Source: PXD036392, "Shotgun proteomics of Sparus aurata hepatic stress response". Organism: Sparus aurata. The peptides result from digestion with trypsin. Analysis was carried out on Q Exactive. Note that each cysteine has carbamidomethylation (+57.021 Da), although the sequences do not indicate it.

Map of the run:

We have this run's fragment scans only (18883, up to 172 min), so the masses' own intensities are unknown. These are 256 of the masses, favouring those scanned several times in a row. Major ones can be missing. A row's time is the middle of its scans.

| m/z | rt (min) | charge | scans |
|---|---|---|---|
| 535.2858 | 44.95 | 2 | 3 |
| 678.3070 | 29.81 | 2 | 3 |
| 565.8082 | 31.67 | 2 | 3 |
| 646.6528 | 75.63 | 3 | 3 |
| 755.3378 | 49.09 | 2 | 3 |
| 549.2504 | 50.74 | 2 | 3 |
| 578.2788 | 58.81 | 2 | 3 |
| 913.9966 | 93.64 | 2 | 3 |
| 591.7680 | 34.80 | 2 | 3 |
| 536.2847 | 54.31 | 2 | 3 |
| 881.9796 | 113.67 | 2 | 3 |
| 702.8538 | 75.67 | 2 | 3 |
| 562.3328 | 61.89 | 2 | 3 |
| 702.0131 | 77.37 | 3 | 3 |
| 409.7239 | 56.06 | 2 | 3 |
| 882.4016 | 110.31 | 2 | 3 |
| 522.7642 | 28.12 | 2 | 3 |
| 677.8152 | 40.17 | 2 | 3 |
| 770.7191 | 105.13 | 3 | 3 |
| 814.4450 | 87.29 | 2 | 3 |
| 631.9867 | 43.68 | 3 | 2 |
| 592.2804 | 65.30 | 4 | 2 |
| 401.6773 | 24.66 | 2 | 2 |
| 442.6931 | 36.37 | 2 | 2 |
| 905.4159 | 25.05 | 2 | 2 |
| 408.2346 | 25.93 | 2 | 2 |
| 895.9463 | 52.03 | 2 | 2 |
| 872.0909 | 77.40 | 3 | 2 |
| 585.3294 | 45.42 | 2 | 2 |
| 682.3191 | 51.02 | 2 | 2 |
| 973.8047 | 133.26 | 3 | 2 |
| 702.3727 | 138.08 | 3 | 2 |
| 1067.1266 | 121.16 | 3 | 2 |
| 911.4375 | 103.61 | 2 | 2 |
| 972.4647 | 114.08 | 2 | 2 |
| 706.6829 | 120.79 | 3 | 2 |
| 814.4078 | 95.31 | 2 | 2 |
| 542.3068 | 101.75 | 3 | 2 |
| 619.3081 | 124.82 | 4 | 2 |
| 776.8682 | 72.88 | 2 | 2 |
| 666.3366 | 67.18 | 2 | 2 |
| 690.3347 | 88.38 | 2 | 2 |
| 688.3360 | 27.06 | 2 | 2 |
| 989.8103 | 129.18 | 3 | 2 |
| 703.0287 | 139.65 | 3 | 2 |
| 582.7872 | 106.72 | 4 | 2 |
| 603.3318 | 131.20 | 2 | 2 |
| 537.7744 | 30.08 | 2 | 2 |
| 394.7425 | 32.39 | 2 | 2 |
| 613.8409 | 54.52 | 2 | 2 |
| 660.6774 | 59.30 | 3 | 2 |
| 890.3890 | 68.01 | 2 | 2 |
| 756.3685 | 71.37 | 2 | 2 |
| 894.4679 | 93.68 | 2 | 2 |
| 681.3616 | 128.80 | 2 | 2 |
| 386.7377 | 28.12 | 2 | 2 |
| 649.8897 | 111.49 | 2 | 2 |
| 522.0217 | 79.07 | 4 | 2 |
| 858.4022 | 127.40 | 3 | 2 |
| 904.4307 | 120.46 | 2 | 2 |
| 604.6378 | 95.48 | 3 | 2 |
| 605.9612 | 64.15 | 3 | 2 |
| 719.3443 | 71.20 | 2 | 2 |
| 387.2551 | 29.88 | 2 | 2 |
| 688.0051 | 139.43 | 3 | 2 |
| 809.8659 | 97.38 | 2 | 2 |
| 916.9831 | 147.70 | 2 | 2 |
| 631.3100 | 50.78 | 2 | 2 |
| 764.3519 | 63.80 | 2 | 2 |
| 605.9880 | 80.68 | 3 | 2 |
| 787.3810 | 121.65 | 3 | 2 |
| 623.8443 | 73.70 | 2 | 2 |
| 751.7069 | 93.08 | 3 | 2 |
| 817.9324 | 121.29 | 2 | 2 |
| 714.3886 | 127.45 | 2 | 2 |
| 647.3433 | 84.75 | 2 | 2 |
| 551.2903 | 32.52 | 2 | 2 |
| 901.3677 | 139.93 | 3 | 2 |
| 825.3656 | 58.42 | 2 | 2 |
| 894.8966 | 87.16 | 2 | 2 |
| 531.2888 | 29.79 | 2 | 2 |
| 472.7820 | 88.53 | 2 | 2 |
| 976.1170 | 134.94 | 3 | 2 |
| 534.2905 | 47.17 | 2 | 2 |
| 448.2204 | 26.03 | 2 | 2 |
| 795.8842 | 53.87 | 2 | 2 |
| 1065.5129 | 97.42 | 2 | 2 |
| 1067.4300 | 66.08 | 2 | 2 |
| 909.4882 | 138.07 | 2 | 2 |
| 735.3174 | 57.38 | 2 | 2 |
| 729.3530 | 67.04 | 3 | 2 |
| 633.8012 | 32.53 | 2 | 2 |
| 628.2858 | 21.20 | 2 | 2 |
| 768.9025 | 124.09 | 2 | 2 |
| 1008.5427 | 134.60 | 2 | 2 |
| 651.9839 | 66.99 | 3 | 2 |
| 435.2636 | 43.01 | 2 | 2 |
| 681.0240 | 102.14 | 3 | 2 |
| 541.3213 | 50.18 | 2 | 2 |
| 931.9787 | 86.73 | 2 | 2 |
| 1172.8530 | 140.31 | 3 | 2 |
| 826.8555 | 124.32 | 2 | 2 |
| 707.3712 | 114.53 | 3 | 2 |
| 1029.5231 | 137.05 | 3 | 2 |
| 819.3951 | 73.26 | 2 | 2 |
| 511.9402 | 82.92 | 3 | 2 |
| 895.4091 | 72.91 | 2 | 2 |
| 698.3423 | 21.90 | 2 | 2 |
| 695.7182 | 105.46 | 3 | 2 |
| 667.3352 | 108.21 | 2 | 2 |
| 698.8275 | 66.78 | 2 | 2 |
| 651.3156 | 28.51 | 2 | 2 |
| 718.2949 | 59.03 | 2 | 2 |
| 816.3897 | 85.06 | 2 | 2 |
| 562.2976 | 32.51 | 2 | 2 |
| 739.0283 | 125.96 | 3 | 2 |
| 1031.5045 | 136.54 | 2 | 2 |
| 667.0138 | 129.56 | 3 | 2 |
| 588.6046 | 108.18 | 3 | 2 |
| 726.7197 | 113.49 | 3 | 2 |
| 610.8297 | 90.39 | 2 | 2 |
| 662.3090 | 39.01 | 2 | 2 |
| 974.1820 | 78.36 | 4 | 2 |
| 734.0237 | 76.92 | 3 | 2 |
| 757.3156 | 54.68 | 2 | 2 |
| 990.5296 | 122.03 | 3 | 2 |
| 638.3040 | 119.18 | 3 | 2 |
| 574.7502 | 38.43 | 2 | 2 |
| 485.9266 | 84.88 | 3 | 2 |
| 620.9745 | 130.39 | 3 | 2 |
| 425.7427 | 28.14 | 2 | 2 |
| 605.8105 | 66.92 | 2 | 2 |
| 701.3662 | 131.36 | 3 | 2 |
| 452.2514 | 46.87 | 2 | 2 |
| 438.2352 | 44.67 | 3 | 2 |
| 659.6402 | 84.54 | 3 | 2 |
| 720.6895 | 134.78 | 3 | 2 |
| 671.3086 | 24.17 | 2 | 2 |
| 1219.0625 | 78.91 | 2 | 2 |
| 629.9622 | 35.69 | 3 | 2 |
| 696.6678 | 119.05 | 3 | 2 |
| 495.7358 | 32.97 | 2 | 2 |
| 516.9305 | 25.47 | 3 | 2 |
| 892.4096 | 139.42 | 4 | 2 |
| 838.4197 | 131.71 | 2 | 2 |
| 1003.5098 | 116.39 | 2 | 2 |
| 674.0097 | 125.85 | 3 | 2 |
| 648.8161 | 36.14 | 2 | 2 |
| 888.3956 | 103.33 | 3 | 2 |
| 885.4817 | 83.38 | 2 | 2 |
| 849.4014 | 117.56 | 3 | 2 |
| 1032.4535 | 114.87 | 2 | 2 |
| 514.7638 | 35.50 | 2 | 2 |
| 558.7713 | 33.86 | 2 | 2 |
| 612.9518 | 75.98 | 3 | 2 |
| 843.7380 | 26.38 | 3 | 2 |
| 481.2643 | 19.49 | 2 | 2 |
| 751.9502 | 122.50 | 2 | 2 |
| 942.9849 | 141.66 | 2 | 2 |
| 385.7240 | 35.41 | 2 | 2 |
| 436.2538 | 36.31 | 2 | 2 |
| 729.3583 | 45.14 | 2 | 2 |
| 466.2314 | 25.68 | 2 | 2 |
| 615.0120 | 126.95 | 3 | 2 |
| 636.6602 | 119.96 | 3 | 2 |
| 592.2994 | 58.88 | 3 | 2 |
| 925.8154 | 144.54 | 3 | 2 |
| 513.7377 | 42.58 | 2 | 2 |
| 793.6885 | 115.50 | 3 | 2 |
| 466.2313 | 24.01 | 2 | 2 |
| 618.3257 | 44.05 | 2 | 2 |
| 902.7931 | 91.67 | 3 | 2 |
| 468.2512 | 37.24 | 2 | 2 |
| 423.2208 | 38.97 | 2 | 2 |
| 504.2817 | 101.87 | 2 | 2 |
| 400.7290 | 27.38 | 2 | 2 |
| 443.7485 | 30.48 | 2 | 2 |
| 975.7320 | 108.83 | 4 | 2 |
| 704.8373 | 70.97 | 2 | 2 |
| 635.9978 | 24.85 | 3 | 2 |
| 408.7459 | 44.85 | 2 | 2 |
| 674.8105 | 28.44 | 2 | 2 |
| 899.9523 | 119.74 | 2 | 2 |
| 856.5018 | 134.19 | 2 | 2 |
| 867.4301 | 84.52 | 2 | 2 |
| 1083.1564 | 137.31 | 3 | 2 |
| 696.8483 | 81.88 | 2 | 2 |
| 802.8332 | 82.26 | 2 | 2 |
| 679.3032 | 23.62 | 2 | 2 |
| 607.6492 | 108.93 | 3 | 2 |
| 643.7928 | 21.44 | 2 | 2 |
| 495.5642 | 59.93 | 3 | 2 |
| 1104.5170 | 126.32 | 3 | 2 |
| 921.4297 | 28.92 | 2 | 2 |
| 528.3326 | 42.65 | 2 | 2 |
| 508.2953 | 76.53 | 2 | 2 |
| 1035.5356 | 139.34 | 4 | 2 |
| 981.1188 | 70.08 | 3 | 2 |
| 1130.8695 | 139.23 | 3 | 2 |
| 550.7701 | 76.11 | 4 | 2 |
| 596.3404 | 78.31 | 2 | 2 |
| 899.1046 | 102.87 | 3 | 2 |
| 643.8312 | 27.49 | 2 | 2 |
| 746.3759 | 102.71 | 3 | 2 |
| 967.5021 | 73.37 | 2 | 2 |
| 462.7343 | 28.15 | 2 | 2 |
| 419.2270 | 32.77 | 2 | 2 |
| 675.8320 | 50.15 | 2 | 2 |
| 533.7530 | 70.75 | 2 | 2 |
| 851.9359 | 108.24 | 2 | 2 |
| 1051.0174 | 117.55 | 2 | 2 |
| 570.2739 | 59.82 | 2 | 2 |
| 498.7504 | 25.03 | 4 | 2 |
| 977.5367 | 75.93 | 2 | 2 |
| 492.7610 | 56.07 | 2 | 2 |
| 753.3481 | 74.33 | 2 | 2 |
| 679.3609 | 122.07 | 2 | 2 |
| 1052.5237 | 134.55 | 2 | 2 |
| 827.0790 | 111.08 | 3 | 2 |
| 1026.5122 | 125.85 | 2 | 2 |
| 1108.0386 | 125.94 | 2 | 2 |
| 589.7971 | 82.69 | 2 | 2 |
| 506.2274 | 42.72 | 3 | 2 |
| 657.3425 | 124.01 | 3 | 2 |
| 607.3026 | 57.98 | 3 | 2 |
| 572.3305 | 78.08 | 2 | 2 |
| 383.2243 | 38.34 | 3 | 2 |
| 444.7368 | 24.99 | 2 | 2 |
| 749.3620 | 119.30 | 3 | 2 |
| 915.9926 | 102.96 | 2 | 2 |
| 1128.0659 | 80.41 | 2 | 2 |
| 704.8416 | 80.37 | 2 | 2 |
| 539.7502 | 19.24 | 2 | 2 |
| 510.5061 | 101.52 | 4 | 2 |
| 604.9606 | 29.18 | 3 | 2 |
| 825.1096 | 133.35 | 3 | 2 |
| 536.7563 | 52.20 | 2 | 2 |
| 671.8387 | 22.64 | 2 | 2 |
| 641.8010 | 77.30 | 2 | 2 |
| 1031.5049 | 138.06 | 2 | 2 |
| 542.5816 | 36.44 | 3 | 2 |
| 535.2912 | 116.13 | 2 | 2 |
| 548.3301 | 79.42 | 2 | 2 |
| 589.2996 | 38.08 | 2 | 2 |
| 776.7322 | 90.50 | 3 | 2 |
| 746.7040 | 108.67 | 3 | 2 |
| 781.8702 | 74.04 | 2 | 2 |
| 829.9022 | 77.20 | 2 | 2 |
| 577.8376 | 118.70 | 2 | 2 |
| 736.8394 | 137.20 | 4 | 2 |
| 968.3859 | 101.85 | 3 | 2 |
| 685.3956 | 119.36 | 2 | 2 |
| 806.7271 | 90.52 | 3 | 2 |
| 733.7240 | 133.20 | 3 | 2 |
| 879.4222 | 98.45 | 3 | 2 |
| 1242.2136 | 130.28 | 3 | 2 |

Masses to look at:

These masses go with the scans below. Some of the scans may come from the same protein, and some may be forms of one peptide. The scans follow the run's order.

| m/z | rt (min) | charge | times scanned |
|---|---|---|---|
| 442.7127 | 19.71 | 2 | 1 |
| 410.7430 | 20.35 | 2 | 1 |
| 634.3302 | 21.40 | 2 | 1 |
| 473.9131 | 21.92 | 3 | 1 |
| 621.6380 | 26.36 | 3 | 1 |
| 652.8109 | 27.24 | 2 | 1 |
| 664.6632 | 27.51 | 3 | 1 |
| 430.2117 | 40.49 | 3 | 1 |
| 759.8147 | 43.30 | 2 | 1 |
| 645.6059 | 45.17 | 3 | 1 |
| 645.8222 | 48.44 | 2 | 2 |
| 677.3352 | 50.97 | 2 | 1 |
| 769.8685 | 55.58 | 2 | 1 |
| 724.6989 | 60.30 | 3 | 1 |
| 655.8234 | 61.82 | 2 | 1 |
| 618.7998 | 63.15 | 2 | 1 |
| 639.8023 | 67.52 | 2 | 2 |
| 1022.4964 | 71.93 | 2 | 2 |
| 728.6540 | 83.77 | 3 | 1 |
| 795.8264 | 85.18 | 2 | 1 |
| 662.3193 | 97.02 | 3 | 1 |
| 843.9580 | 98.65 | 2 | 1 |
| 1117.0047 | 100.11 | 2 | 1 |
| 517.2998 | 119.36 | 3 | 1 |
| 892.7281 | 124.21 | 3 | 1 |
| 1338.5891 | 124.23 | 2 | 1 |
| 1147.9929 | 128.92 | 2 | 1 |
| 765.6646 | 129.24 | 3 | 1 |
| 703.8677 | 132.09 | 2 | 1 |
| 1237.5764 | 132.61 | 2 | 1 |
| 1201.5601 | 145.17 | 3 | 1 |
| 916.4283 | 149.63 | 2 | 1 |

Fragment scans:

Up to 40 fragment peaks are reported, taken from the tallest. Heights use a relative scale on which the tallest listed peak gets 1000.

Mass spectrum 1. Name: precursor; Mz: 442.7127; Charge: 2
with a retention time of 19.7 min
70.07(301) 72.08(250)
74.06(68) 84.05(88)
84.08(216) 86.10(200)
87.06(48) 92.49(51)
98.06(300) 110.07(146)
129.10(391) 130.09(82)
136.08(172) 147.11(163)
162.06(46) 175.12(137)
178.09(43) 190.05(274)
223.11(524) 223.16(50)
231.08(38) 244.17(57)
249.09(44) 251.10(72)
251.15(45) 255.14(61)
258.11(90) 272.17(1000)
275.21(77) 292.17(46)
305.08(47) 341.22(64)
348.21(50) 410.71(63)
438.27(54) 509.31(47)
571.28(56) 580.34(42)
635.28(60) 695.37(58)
Proposed sequence: [Acetyl]-M[Oxidation]DAAYKK
ID confidence: confident, 99%
Close rivals: none
Source protein: Phenylalanine-4-hydroxylase (PAH, A0A671WT04)
Matched peaks: 84.08 -> immonium K-NH3; 129.10 -> y1-H2O; 130.09 -> y1-NH3; 136.08 -> immonium Y; 147.11 -> y1; 162.06 -> a1; 190.05 -> b1; 275.21 -> y2; 305.08 -> b2; 410.71 -> parent-CH4SO^2; 438.27 -> y3; 509.31 -> y4; 580.34 -> y5; 695.37 -> y6

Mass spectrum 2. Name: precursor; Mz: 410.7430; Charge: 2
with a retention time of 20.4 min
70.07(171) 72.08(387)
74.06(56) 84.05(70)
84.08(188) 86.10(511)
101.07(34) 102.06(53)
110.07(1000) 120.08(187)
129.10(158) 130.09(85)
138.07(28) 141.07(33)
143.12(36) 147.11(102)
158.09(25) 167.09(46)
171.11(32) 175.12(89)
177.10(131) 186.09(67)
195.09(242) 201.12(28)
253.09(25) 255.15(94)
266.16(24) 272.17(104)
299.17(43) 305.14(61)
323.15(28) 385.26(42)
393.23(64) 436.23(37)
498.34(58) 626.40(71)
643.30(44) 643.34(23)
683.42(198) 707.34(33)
Proposed sequence: HGQIIPR
ID confidence: confident, 99%
Close rivals: none
Source protein: Phenylalanine-4-hydroxylase (PAH, A0A671WT04)
Matched peaks: 70.07 -> immonium P; 84.05 -> immonium Q-NH3; 86.10 -> immonium L/I; 101.07 -> immonium Q; 110.07 -> immonium H; 158.09 -> y1-NH3; 167.09 -> a2; 175.12 -> y1; 186.09 -> GQ internal; 195.09 -> b2; 255.15 -> y2-NH3; 272.17 -> y2; 299.17 -> GQI internal; 305.14 -> b3-H2O; 323.15 -> b3; 385.26 -> y3; 436.23 -> b4; 498.34 -> y4; 626.40 -> y5; 683.42 -> y6

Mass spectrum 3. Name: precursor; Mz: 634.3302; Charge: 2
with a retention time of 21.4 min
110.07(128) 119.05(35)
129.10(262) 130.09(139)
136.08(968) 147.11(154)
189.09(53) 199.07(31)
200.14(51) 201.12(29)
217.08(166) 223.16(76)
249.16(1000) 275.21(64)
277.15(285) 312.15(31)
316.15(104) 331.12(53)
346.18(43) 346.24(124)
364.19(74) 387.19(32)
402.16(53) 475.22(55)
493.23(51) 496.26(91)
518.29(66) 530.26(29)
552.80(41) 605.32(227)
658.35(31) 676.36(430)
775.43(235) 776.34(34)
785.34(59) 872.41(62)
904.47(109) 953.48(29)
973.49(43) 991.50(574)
Proposed sequence: YLSEVASGDAKK
ID confidence: confident, 99%
Close rivals: none
Source protein: Tyrosine 3-monooxygenase/tryptophan 5-monooxygenase activation protein beta (YWHAB, A0A671XKB9)
Matched peaks: 129.10 -> y1-H2O; 130.09 -> y1-NH3; 136.08 -> immonium Y; 147.11 -> y1; 189.09 -> SE-CO internal; 199.07 -> SE-H2O internal; 200.14 -> AK internal; 201.12 -> LS internal; 217.08 -> SE internal; 249.16 -> a2; 275.21 -> y2; 277.15 -> b2; 316.15 -> SEV internal; 331.12 -> ASGD internal; 346.18 -> b3-H2O; 346.24 -> y3; 364.19 -> b3; 387.19 -> SEVA internal; 475.22 -> b4-H2O; 493.23 -> b4; 496.26 -> y10^2; 518.29 -> y5; 552.80 -> y11^2; 605.32 -> y6; 658.35 -> y7-H2O; 676.36 -> y7; 775.43 -> y8; 904.47 -> y9; 973.49 -> y10-H2O; 991.50 -> y10

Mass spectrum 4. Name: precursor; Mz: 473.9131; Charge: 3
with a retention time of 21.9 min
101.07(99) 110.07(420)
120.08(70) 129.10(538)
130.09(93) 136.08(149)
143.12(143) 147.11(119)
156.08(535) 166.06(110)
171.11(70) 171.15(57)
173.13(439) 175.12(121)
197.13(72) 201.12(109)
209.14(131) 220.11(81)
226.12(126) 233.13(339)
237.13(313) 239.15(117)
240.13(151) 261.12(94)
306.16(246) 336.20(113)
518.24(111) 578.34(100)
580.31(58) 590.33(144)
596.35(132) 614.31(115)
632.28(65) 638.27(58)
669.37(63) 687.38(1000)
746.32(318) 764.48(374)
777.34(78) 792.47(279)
Proposed sequence: PYTDQKPGTSGLR
ID confidence: leaning, 80%
Close rivals: none
Source protein: Phosphoglucomutase 1 (efcab7, A0A671W698), if the peptide is right
Matched peaks: 101.07 -> immonium Q; 136.08 -> immonium Y; 175.12 -> y1; 233.13 -> a2; 261.12 -> b2; 580.31 -> y11^2; 590.33 -> y6; 669.37 -> y7-H2O; 687.38 -> y7

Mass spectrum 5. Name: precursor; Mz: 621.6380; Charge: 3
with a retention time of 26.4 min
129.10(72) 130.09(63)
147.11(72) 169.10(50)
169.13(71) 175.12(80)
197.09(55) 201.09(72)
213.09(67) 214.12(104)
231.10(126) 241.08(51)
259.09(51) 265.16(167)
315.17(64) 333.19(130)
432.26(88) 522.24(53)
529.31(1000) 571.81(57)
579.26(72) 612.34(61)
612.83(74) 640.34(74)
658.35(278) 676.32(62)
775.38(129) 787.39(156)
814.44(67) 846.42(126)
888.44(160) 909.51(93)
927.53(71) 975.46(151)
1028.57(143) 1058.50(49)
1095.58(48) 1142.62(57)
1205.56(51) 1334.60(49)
Proposed sequence: VNGNHGPVAETEEPVTGR
ID confidence: confident, 99%
Close rivals: none
Source protein: Phenylalanine-4-hydroxylase (PAH, A0A671WT04)
Matched peaks: 175.12 -> y1; 197.09 -> b2-NH3; 201.09 -> AE internal; 213.09 -> ET-H2O internal; 214.12 -> b2; 231.10 -> ET internal; 241.08 -> EE-H2O internal; 259.09 -> EE internal; 265.16 -> y5^2; 333.19 -> y3; 432.26 -> y4; 522.24 -> b5; 529.31 -> y5; 579.26 -> b6; 640.34 -> y6-H2O; 658.35 -> y6; 676.32 -> b7; 775.38 -> b8; 787.39 -> y7; 846.42 -> b9; 888.44 -> y8; 975.46 -> b10; 1058.50 -> b11-H2O; 1205.56 -> b12; 1334.60 -> b13
Apparently also in the isolation window: VNTLIRPDGEK, 2+, precursor 621.34. Ions: 147.11 -> y1; 315.17 -> b3; 814.44 -> y7; 909.51 -> b8; 927.53 -> y8; 1028.57 -> y9; 1095.58 -> b10; 1142.62 -> y10

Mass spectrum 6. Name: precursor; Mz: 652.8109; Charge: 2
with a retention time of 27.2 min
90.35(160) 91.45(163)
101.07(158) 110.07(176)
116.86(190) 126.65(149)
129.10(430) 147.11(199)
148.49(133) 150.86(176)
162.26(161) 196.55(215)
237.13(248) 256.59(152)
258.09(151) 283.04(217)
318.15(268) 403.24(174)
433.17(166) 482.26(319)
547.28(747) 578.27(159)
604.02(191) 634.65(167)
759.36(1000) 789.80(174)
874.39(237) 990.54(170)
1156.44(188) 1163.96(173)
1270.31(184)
Proposed sequence: LGM[Oxidation]LDPDERDK
ID confidence: confident, 99%
Close rivals: none
Source protein: Peroxiredoxin-6 (prdx6, A0A671V7L5)
Matched peaks: 129.10 -> y1-H2O; 147.11 -> y1; 318.15 -> b3; 433.17 -> GM[Oxidation]LD internal; 482.26 -> b5-CH4SO; 547.28 -> y4; 759.36 -> y6; 874.39 -> y7

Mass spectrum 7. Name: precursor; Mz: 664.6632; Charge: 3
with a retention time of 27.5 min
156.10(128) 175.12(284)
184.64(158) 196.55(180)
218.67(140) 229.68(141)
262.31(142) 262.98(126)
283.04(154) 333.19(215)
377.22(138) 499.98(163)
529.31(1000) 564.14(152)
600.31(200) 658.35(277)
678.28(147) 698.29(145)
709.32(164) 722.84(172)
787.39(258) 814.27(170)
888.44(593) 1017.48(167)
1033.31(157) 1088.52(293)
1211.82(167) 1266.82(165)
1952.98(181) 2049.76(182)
Relative to scan 5, this peptide measures about 129.08 Da heavier. Shared peaks include scan 5's y1, y3, y5, y6, y7 and y8.
Proposed sequence: KVN[Deamidated]GNHGPVAETEEPVTGR
ID confidence: leaning, 75%
Close rivals: KVNGN[Deamidated]HGPVAETEEPVTGR (doubtful, 15%)
Source protein: Phenylalanine-4-hydroxylase (PAH, A0A671WT04)
Matched peaks for the first candidate: 175.12 -> y1; 333.19 -> y3; 529.31 -> y5; 658.35 -> y6; 787.39 -> y7; 888.44 -> y8; 1017.48 -> y9; 1088.52 -> y10

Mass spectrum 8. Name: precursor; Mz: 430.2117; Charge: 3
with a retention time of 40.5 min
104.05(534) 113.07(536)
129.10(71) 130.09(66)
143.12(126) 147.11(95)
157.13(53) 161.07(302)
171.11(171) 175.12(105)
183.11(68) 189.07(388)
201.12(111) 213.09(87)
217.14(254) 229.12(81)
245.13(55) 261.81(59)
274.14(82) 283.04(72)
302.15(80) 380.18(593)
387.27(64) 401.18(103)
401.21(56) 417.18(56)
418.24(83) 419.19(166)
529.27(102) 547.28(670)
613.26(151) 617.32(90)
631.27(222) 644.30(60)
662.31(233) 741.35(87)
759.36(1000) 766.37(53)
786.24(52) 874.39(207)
Compared with scan 6, the neutral mass is about 15.99 Da lighter. The peaks in common include that scan's y1, y4, y6 and y7. Moved by the same mass: that scan's b3 to 302.15.
Proposed sequence: LGMLDPDERDK
ID confidence: confident, 99%
Close rivals: none
Source protein: Peroxiredoxin-6 (prdx6, A0A671V7L5)
Matched peaks: 104.05 -> immonium M; 129.10 -> y1-H2O; 130.09 -> y1-NH3; 143.12 -> a2; 147.11 -> y1; 161.07 -> GM-CO internal; 171.11 -> b2; 189.07 -> GM internal; 201.12 -> LD-CO internal; 213.09 -> DP internal; 217.14 -> ML-CO internal; 229.12 -> LD internal; 245.13 -> ML internal; 274.14 -> y4^2; 302.15 -> b3; 380.18 -> y6^2; 401.18 -> DER internal; 401.21 -> y3-NH3; 417.18 -> GMLD internal; 418.24 -> y3; 529.27 -> y4-H2O; 547.28 -> y4; 613.26 -> PDERD internal; 644.30 -> y5-H2O; 662.31 -> y5; 741.35 -> y6-H2O; 759.36 -> y6; 874.39 -> y7

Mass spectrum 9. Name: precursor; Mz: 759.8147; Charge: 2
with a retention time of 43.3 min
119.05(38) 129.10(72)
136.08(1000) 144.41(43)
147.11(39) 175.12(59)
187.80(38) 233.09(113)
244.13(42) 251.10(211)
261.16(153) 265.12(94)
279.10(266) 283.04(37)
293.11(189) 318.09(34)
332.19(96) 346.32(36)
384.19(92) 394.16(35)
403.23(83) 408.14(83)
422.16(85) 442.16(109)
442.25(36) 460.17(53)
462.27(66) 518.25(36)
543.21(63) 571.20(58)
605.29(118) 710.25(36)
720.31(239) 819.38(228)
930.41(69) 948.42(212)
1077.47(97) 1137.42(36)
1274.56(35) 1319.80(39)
Proposed sequence: YDYEEVDSDAANK
ID confidence: confident, 99%
Close rivals: none
Source protein: Phosphoglucomutase 1 (efcab7, A0A671W698)
Matched peaks: 129.10 -> y1-H2O; 136.08 -> immonium Y; 147.11 -> y1; 244.13 -> y2-NH3; 251.10 -> a2; 261.16 -> y2; 265.12 -> YE-CO internal; 279.10 -> b2; 293.11 -> YE internal; 318.09 -> DSD internal; 332.19 -> y3; 403.23 -> y4; 408.14 -> DYE internal; 422.16 -> YEE internal; 442.16 -> b3; 518.25 -> y5; 543.21 -> a4; 571.20 -> b4; 605.29 -> y6; 720.31 -> y7; 819.38 -> y8; 930.41 -> y9-H2O; 948.42 -> y9; 1077.47 -> y10

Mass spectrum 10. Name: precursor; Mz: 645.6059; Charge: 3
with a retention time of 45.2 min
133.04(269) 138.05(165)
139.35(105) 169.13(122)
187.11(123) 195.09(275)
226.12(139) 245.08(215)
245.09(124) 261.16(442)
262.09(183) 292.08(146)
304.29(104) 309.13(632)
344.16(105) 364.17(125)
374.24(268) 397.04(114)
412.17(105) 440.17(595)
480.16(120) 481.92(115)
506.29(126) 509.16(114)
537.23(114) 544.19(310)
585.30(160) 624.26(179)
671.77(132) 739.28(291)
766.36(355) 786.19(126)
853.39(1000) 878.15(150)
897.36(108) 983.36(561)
Proposed sequence: GHNMPSDEDVSTCMINK
ID confidence: confident, 99%
Close rivals: none
Source protein: 4-aminobutyrate aminotransferase, mitochondrial (ABAT, A0A671UYV3)
Matched peaks: 133.04 -> immonium C(cam); 187.11 -> VS internal; 195.09 -> b2; 245.08 -> DE internal; 261.16 -> y2; 262.09 -> TC internal; 292.08 -> CM internal; 309.13 -> b3; 374.24 -> y3; 412.17 -> a4; 440.17 -> b4; 480.16 -> STCM internal; 537.23 -> b5; 544.19 -> PSDED internal; 624.26 -> b6; 739.28 -> b7; 766.36 -> y6; 853.39 -> y7; 983.36 -> b9

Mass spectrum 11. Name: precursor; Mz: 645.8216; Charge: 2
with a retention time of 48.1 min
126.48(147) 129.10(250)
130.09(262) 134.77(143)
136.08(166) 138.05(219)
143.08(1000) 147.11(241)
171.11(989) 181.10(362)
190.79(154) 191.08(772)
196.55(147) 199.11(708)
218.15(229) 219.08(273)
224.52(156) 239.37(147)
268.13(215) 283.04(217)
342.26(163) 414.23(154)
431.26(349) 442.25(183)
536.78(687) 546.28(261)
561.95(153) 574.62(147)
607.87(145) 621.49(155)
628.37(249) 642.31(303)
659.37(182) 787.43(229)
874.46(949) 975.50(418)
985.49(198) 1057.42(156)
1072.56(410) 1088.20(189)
Proposed sequence: SMPTSGALDNVAK
ID confidence: confident, 99%
Close rivals: none
Source protein: Phosphoglucomutase 1 (efcab7, A0A671W698)
Matched peaks: 129.10 -> y1-H2O; 130.09 -> y1-NH3; 147.11 -> y1; 171.11 -> VA internal; 181.10 -> PT-H2O internal; 191.08 -> a2; 199.11 -> PT internal; 218.15 -> y2; 219.08 -> b2; 414.23 -> y4-NH3; 431.26 -> y4; 536.78 -> y11^2; 546.28 -> y5; 659.37 -> y6; 787.43 -> y8; 874.46 -> y9; 975.50 -> y10; 1072.56 -> y11

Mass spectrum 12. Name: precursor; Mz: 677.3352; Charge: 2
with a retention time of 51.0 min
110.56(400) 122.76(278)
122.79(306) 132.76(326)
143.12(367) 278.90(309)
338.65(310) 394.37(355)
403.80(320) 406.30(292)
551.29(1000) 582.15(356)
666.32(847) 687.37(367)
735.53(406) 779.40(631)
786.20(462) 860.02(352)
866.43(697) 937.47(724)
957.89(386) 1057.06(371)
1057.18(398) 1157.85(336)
Proposed sequence: LSSEASLN[Deamidated]NYVR
ID confidence: fairly confident, 85%
Close rivals: none
Source protein: pancreatic elastase (CELA1, A0A671UDQ0)
Matched peaks: 551.29 -> y4; 666.32 -> y5; 779.40 -> y6; 866.43 -> y7; 937.47 -> y8

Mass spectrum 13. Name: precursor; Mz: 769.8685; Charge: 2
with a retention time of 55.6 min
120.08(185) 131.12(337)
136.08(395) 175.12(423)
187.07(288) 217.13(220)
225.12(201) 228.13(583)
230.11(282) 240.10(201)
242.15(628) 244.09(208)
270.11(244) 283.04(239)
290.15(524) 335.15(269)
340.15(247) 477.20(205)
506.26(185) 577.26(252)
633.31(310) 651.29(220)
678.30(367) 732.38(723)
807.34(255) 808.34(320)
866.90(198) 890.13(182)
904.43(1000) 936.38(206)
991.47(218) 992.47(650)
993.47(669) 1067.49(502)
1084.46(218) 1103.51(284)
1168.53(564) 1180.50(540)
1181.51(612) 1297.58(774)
Proposed sequence: IQETYGDVQGICR
ID confidence: confident, 99%
Close rivals: none
Source protein: Calcium-transporting ATPase (LOC115583443, A0A671Y163)
Matched peaks: 136.08 -> immonium Y; 175.12 -> y1; 225.12 -> b2-NH3; 228.13 -> VQ internal; 242.15 -> b2; 335.15 -> y2; 633.31 -> y5; 732.38 -> y6; 807.34 -> b7; 904.43 -> y8; 1067.49 -> y9; 1168.53 -> y10; 1297.58 -> y11

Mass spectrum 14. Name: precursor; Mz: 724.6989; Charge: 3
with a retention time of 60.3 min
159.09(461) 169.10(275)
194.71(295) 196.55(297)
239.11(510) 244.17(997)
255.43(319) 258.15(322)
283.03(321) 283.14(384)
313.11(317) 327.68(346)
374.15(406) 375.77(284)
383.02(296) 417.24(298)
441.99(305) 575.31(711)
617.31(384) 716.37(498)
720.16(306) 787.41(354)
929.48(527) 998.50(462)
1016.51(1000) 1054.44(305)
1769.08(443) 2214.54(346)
Proposed sequence: KIVCEELGSPANSAVNCVPK
ID confidence: fairly confident, 90%
Close rivals: none
Source protein: Phosphoglucomutase 1 (efcab7, A0A671W698)
Matched peaks: 244.17 -> y2; 258.15 -> LGS internal; 283.14 -> PAN internal; 374.15 -> VNC internal; 617.31 -> y5; 716.37 -> y6; 787.41 -> y7; 929.48 -> b8; 998.50 -> b9-H2O; 1016.51 -> b9

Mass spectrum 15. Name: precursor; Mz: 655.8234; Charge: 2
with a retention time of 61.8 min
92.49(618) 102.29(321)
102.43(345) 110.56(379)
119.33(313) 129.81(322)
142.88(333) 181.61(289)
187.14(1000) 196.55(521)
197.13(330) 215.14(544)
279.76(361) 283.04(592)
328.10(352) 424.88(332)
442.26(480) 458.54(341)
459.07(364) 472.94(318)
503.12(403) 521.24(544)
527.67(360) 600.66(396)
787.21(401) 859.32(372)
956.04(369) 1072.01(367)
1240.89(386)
Proposed sequence: unidentified

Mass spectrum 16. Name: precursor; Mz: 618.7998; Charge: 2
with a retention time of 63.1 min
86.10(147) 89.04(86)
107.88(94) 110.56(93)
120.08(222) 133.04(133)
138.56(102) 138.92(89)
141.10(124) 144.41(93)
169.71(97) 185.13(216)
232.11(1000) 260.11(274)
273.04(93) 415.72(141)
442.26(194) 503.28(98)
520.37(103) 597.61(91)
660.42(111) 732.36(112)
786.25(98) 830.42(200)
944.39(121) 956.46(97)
Proposed sequence: CVFPTEENLK
ID confidence: fairly confident, 90%
Close rivals: none
Source protein: Monoacylglycerol lipase ABHD12b (ABHD12b, A0A023I9E1)
Matched peaks: 86.10 -> immonium L/I; 120.08 -> immonium F; 133.04 -> a1; 232.11 -> a2; 260.11 -> b2; 415.72 -> y7^2; 503.28 -> y4; 830.42 -> y7

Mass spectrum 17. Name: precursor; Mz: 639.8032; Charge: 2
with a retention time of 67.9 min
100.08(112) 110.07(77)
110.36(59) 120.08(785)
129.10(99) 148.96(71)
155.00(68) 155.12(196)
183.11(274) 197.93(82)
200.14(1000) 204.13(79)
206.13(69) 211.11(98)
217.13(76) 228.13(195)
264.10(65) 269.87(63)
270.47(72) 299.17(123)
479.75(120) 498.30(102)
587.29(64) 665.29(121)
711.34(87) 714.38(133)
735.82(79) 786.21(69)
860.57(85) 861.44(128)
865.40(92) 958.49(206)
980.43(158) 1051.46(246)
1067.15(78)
Proposed sequence: NLADSINSEMGK
ID confidence: fairly confident, 90%
Close rivals: none
Source protein: Phenylalanine-4-hydroxylase (PAH, A0A671WT04)
Matched peaks: 129.10 -> y1-H2O; 200.14 -> a2; 204.13 -> y2; 211.11 -> b2-NH3; 228.13 -> b2; 299.17 -> b3; 665.29 -> y6; 865.40 -> y8; 980.43 -> y9; 1051.46 -> y10
Apparently also in the isolation window: ATFPFSEHLTK, 2+, precursor 639.33. Ions: 498.30 -> y4; 714.38 -> y6; 861.44 -> y7; 958.49 -> y8

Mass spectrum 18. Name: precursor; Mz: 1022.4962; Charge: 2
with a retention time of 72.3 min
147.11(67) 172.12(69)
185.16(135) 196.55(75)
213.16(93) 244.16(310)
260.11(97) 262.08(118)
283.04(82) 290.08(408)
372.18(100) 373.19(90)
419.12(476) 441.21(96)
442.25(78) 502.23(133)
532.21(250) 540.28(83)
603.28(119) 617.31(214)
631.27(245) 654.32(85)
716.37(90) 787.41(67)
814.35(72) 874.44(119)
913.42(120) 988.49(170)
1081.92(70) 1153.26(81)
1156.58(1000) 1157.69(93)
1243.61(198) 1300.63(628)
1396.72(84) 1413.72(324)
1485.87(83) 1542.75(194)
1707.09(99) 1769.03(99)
Against scan 14, this peptide measures about 128.10 Da lighter. Shared peaks include scan 14's y2, y5, y6 and y7.
Proposed sequence: IVCEELGSPANSAVNCVPK
ID confidence: confident, 99%
Close rivals: none
Source protein: Phosphoglucomutase 1 (efcab7, A0A671W698)
Matched peaks: 147.11 -> y1; 185.16 -> a2; 213.16 -> b2; 244.16 -> y2; 260.11 -> VC internal; 262.08 -> CE-CO internal; 290.08 -> CE internal; 372.18 -> EEL internal; 373.19 -> b3; 419.12 -> CEE internal; 441.21 -> PANSA internal; 502.23 -> b4; 532.21 -> CEEL internal; 540.28 -> PANSAV internal; 603.28 -> a5; 617.31 -> y5; 631.27 -> b5; 716.37 -> y6; 787.41 -> y7; 874.44 -> y8; 988.49 -> y9; 1156.58 -> y11; 1243.61 -> y12; 1300.63 -> y13; 1413.72 -> y14; 1542.75 -> y15

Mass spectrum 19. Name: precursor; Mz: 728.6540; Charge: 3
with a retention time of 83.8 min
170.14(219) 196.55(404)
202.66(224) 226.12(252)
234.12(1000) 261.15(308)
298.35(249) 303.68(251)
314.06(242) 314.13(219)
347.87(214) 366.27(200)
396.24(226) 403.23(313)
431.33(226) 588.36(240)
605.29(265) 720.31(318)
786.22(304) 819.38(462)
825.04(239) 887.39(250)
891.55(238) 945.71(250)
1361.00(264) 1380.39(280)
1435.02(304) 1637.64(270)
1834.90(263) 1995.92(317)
Compared with scan 9, this peptide measures about 665.33 Da heavier. Recurring here: that scan's y2, y4, y6, y7 and y8.
Proposed sequence: NFFTRYDYEEVDSDAANK
ID confidence: fairly confident, 90%
Close rivals: none
Source protein: Phosphoglucomutase 1 (efcab7, A0A671W698)
Matched peaks: 234.12 -> a2; 261.15 -> y2; 403.23 -> y4; 605.29 -> y6; 720.31 -> y7; 819.38 -> y8

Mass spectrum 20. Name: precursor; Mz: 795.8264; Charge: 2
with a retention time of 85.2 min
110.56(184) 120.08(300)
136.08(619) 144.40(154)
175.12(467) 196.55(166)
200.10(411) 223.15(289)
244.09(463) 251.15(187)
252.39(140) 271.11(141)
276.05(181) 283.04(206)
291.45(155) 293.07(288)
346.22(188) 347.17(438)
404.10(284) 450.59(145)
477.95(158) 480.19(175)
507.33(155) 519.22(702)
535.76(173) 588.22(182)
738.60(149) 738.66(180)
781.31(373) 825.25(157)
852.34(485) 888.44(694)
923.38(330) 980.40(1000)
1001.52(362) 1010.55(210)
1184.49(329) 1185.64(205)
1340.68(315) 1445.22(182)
Proposed sequence: GGEYGFGAAFDGDGDR
ID confidence: confident, 99%
Close rivals: none
Source protein: Phosphoglucomutase 1 (efcab7, A0A671W698)
Matched peaks: 120.08 -> immonium F; 136.08 -> immonium Y; 175.12 -> y1; 200.10 -> GAA internal; 244.09 -> b3; 347.17 -> y3; 519.22 -> y5; 781.31 -> y7; 852.34 -> y8; 923.38 -> y9; 980.40 -> y10; 1184.49 -> y12

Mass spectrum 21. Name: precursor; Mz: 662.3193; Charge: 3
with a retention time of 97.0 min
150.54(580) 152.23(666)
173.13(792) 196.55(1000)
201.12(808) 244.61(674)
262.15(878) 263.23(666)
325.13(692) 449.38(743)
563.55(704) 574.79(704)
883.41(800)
Proposed sequence: LSSLLTEYYCHQLDSR
ID confidence: tentative, 60%
Close rivals: none
Source protein: Peptidoglycan recognition protein 6 (PGLYRP2, A0A671Y513), if the peptide is right
Matched peaks: 173.13 -> a2; 201.12 -> b2; 262.15 -> y2

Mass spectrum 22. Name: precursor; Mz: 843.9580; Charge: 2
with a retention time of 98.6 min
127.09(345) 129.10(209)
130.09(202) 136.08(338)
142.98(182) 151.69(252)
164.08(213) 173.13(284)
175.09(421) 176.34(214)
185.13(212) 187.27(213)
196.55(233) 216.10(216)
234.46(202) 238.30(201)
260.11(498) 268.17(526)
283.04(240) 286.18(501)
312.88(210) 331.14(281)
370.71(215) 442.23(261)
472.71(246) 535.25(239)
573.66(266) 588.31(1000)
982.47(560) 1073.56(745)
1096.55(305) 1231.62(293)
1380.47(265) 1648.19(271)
Proposed sequence: AITVAGTPQSIIECVK
ID confidence: fairly confident, 90%
Close rivals: none
Source protein: Poly(rC) binding protein 2 (LOC115584729, A0A671WDK8)
Matched peaks: 129.10 -> y1-H2O; 130.09 -> y1-NH3; 185.13 -> b2; 268.17 -> b3-H2O; 286.18 -> b3; 535.25 -> y4; 1073.56 -> y9; 1231.62 -> y11

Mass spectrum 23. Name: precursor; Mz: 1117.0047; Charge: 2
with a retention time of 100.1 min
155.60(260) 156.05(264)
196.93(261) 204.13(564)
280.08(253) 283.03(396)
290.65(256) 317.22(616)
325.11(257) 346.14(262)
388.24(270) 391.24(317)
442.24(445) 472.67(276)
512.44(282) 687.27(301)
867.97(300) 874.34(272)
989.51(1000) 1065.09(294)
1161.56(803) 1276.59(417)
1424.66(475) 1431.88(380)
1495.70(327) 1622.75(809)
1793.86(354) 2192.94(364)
Compared with scan 20, the neutral mass is about 642.36 Da heavier. Shifted by that mass: scan 20's y3 to 989.51 (y9 here), y5 to 1161.56 (y11 here), y10 to 1622.75 (y16 here).
Proposed sequence: GGEYGFGAAFDGDGDRNMVLGK
ID confidence: fairly confident, 90%
Close rivals: none
Source protein: Phosphoglucomutase 1 (efcab7, A0A671W698)
Matched peaks: 204.13 -> y2; 317.22 -> y3; 989.51 -> y9; 1161.56 -> y11; 1276.59 -> y12; 1622.75 -> y16

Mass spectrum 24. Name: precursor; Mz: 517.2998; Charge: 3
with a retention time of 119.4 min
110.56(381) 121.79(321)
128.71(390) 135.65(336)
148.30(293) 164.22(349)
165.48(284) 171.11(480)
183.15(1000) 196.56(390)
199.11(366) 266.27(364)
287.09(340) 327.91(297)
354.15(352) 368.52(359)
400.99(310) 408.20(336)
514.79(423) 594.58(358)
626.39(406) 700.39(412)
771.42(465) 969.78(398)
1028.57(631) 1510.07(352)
Proposed sequence: TPIPLGSLAHQIFR
ID confidence: fairly confident, 90%
Close rivals: none
Source protein: 3-hydroxyisobutyrate dehydrogenase (hibadha, A0A671Y5D6)
Matched peaks: 171.11 -> a2; 199.11 -> b2; 514.79 -> y9^2; 700.39 -> y5; 771.42 -> y6; 1028.57 -> y9

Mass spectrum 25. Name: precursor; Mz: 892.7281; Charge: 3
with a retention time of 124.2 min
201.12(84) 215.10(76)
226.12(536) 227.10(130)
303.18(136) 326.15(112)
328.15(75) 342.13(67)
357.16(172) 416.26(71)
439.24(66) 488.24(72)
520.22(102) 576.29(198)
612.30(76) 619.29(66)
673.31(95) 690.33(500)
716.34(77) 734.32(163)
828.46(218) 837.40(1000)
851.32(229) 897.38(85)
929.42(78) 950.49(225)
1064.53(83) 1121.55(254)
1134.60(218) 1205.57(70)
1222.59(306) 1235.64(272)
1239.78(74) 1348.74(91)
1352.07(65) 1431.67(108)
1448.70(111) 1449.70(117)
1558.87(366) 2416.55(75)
Proposed sequence: VDYPQMYSEDPETGNIFNCIQR
ID confidence: confident, 99%
Close rivals: none
Source protein: Glutathione S-transferase 3, mitochondrial (MGST3, A0A671W1S7)
Matched peaks: 215.10 -> b2; 226.12 -> PQ internal; 227.10 -> PE internal; 303.18 -> y2; 328.15 -> PET internal; 342.13 -> EDP internal; 357.16 -> PQM internal; 416.26 -> y3; 520.22 -> YPQM internal; 576.29 -> y4; 612.30 -> PETGNI internal; 673.31 -> y5-NH3; 690.33 -> y5; 716.34 -> y12-NH3^2; 734.32 -> b6; 837.40 -> y6; 897.38 -> b7; 950.49 -> y7; 1064.53 -> y8; 1121.55 -> y9; 1205.57 -> y10-NH3; 1222.59 -> y10; 1431.67 -> y12-NH3; 1448.70 -> y12; 1449.70 -> y12 M+1

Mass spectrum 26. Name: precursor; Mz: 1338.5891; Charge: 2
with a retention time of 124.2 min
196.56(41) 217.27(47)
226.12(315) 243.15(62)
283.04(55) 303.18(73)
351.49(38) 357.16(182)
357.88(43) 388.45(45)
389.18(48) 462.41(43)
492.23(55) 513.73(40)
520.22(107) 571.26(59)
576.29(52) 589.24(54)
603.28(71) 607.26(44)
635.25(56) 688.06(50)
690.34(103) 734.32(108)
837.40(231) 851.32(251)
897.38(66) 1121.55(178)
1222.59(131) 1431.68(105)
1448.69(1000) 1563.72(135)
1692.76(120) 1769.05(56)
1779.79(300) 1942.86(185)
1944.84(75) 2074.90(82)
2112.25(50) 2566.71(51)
Same neutral mass as scan 25, at another charge and at about the same time. Shared peaks include scan 25's b7, y2, y4, y5, y6, y9, y10 and y12.
Proposed sequence: VDYPQMYSEDPETGNIFNCIQR
ID confidence: confident, 99%
Close rivals: none
Source protein: Glutathione S-transferase 3, mitochondrial (MGST3, A0A671W1S7)
Matched peaks: 226.12 -> PQ internal; 303.18 -> y2; 357.16 -> PQM internal; 389.18 -> YPQ internal; 520.22 -> YPQM internal; 576.29 -> y4; 603.28 -> b5; 607.26 -> PQMYS internal; 690.34 -> y5; 734.32 -> b6; 837.40 -> y6; 897.38 -> b7; 1121.55 -> y9; 1222.59 -> y10; 1448.69 -> y12; 1563.72 -> y13; 1692.76 -> y14; 1779.79 -> y15; 1942.86 -> y16

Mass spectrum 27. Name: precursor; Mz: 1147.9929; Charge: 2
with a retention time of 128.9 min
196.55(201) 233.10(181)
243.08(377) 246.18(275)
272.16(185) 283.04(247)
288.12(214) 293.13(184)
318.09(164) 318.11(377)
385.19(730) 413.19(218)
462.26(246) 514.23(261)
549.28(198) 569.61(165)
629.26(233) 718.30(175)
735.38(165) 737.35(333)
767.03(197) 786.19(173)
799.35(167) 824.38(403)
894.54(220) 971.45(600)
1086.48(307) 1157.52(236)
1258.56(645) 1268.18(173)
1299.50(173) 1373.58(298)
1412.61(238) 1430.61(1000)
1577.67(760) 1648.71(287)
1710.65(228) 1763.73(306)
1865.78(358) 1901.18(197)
Proposed sequence: EMGITDAFGDTADFSGMSSEVK
ID confidence: confident, 99%
Close rivals: none
Source protein: Serpin peptidase inhibitor, clade A (alpha-1 antiproteinase, antitrypsin), member 1 (SERPINA4, A0A671VHN9)
Matched peaks: 233.10 -> a2; 243.08 -> b2-H2O; 246.18 -> y2; 272.16 -> GIT internal; 288.12 -> TDA internal; 318.11 -> b3; 413.19 -> b4-H2O; 462.26 -> y4; 514.23 -> b5-H2O; 549.28 -> y5; 629.26 -> b6-H2O; 718.30 -> b7; 737.35 -> y7; 824.38 -> y8; 971.45 -> y9; 1086.48 -> y10; 1157.52 -> y11; 1258.56 -> y12; 1373.58 -> y13; 1412.61 -> y14-H2O; 1430.61 -> y14; 1577.67 -> y15; 1648.71 -> y16; 1763.73 -> y17

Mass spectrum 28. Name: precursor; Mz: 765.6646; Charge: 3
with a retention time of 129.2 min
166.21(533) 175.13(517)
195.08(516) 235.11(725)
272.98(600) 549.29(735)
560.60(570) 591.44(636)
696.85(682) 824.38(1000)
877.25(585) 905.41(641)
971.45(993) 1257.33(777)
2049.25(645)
Same neutral mass as scan 27, in a different charge state and at about the same time. The peaks in common include that scan's y5, y8 and y9.
Proposed sequence: EMGITDAFGDTADFSGMSSEVK
ID confidence: tentative, 60%
Close rivals: none
Source protein: Serpin peptidase inhibitor, clade A (alpha-1 antiproteinase, antitrypsin), member 1 (SERPINA4, A0A671VHN9), if the peptide is right
Matched peaks: 549.29 -> y5; 824.38 -> y8; 971.45 -> y9

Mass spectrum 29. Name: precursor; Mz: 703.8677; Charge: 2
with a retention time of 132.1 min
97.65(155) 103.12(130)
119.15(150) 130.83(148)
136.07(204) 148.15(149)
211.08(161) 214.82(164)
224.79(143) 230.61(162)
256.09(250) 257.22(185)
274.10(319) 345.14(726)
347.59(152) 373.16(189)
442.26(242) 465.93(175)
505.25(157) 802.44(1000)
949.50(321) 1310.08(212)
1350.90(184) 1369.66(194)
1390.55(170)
Proposed sequence: [Acetyl]-SSGALFPSLVSGSR
ID confidence: fairly confident, 90%
Close rivals: none
Source protein: ADRM1 26S proteasome ubiquitin receptor (ADRM1, A0A671Z1G5)
Matched peaks: 256.09 -> b3-H2O; 274.10 -> b3; 345.14 -> b4; 802.44 -> y8; 949.50 -> y9

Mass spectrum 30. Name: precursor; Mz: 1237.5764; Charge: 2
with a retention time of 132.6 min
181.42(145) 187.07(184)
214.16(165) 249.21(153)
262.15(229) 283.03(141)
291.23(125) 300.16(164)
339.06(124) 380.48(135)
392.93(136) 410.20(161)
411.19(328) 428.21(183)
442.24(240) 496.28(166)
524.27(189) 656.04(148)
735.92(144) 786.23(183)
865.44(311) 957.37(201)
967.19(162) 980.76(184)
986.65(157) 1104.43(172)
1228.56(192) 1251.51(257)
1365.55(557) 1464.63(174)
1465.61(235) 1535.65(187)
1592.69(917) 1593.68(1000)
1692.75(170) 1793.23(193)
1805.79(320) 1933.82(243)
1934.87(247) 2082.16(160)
Proposed sequence: QLGEIQNVGAVNFFCNYEESR
ID confidence: confident, 99%
Close rivals: none
Source protein: 4-aminobutyrate aminotransferase, mitochondrial (ABAT, A0A671UYV3)
Matched peaks: 187.07 -> GE internal; 214.16 -> a2; 262.15 -> y2; 300.16 -> LGE internal; 410.20 -> b4-H2O; 411.19 -> b4-NH3; 428.21 -> b4; 524.27 -> b5-NH3; 865.44 -> b8-NH3; 957.37 -> y7; 1104.43 -> y8; 1228.56 -> parent-H2O^2; 1251.51 -> y9; 1365.55 -> y10; 1464.63 -> y11; 1535.65 -> y12; 1592.69 -> y13; 1593.68 -> y13 M+1; 1805.79 -> y15; 1933.82 -> y16

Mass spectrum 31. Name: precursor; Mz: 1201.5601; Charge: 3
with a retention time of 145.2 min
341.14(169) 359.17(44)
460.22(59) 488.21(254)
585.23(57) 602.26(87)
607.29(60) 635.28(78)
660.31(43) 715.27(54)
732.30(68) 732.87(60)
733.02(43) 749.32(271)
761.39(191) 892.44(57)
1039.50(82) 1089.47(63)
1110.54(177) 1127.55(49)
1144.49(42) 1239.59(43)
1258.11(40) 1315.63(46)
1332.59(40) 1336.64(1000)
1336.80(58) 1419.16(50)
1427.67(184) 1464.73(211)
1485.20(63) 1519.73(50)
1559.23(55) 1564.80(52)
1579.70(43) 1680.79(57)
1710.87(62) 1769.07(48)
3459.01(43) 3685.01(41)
Proposed sequence: FPNEFNPENFLNDQGEFVKPEAFMPFSTGPR
ID confidence: fairly confident, 90%
Close rivals: none
Source protein: Cytochrome P450 2F2-like (LOC115585903, A0A671VJE1)
Matched peaks: 341.14 -> PNE internal; 359.17 -> b3; 460.22 -> a4; 488.21 -> b4; 602.26 -> PNEFN internal; 607.29 -> a5; 635.28 -> b5; 660.31 -> y12-NH3^2; 732.30 -> b6-NH3; 732.87 -> y13^2; 749.32 -> b6; 761.39 -> y7; 892.44 -> y8; 1039.50 -> y9; 1089.47 -> b9; 1110.54 -> y10; 1127.55 -> y20^2; 1239.59 -> y11; 1332.59 -> b11-NH3; 1336.64 -> y12; 1419.16 -> y25-NH3^2; 1427.67 -> y25^2; 1464.73 -> y13; 1710.87 -> y15

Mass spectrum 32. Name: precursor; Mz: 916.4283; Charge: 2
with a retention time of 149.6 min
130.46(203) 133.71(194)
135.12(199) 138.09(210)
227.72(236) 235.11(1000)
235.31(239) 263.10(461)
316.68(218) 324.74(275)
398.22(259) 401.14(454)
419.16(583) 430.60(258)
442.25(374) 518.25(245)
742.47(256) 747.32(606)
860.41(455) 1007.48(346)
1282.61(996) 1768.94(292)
Proposed sequence: DFSSIFQFLREEEGQ
ID confidence: fairly confident, 90%
Close rivals: none
Source protein: 3-hydroxyisobutyrate dehydrogenase (hibadha, A0A671Y5D6)
Matched peaks: 235.11 -> a2; 263.10 -> b2; 419.16 -> b4-H2O; 747.32 -> y6; 860.41 -> y7; 1007.48 -> y8; 1282.61 -> y10

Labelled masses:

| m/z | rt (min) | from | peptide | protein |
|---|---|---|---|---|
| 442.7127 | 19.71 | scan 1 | [Acetyl]-M[Oxidation]DAAYKK | PAH |
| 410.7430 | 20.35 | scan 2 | HGQIIPR | PAH |
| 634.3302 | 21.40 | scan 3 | YLSEVASGDAKK | YWHAB |
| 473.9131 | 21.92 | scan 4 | PYTDQKPGTSGLR (uncertain) | efcab7, if the peptide is right |
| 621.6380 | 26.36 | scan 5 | VNGNHGPVAETEEPVTGR | PAH |
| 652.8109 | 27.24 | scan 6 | LGM[Oxidation]LDPDERDK | prdx6 |
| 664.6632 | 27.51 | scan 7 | KVN[Deamidated]GNHGPVAETEEPVTGR (uncertain) | PAH |
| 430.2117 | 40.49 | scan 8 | LGMLDPDERDK | prdx6 |
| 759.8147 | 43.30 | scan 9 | YDYEEVDSDAANK | efcab7 |
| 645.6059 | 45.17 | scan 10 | GHNMPSDEDVSTCMINK | ABAT |
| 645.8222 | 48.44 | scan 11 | SMPTSGALDNVAK | efcab7 |
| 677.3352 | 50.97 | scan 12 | LSSEASLN[Deamidated]NYVR | CELA1 |
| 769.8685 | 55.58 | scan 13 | IQETYGDVQGICR | Calcium-transporting ATPase (A0A671Y163) |
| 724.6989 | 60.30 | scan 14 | KIVCEELGSPANSAVNCVPK | efcab7 |
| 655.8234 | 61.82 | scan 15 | no label | - |
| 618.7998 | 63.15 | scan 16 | CVFPTEENLK | ABHD12b |
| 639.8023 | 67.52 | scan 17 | NLADSINSEMGK | PAH |
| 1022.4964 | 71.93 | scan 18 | IVCEELGSPANSAVNCVPK | efcab7 |
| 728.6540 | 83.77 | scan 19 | NFFTRYDYEEVDSDAANK | efcab7 |
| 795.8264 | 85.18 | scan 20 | GGEYGFGAAFDGDGDR | efcab7 |
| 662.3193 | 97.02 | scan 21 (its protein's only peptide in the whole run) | LSSLLTEYYCHQLDSR (uncertain) | PGLYRP2, if the peptide is right (rests on one peptide) |
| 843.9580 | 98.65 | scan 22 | AITVAGTPQSIIECVK | Poly(rC) binding protein 2 (A0A671WDK8) |
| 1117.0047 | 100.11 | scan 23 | GGEYGFGAAFDGDGDRNMVLGK | efcab7 |
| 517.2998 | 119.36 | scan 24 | TPIPLGSLAHQIFR | hibadha |
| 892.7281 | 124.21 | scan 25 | VDYPQMYSEDPETGNIFNCIQR | MGST3 |
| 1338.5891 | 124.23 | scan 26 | VDYPQMYSEDPETGNIFNCIQR | MGST3 |
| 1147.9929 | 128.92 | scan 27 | EMGITDAFGDTADFSGMSSEVK | SERPINA4 |
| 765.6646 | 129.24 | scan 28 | EMGITDAFGDTADFSGMSSEVK (uncertain) | SERPINA4, if the peptide is right |
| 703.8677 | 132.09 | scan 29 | [Acetyl]-SSGALFPSLVSGSR | ADRM1 |
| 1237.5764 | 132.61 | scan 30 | QLGEIQNVGAVNFFCNYEESR | ABAT |
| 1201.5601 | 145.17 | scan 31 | FPNEFNPENFLNDQGEFVKPEAFMPFSTGPR | Cytochrome P450 2F2-like (A0A671VJE1) |
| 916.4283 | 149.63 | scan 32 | DFSSIFQFLREEEGQ | hibadha |

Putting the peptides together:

- Scans 1, 2, 5, 7 and 17: 5 peptides of Phenylalanine-4-hydroxylase (PAH, A0A671WT04). These scans cover residues 1-25, 179-185 and 441-452 of its 467 residues.
- Scans 9, 11, 14, 18, 19, 20 and 23: 7 peptides of Phosphoglucomutase 1 (efcab7, A0A671W698). These scans cover residues 294-313, 337-358, 393-405 and 482-499 of its 621 residues. Scan 4 may belong here too.
- Scans 10 and 30: 2 peptides of 4-aminobutyrate aminotransferase, mitochondrial (ABAT, A0A671UYV3). These scans cover residues 61-81 and 185-201 of its 512 residues.
- Scans 24 and 32: 2 peptides of 3-hydroxyisobutyrate dehydrogenase (hibadha, A0A671Y5D6). These scans cover residues 291-304 and 315-329 of its 329 residues.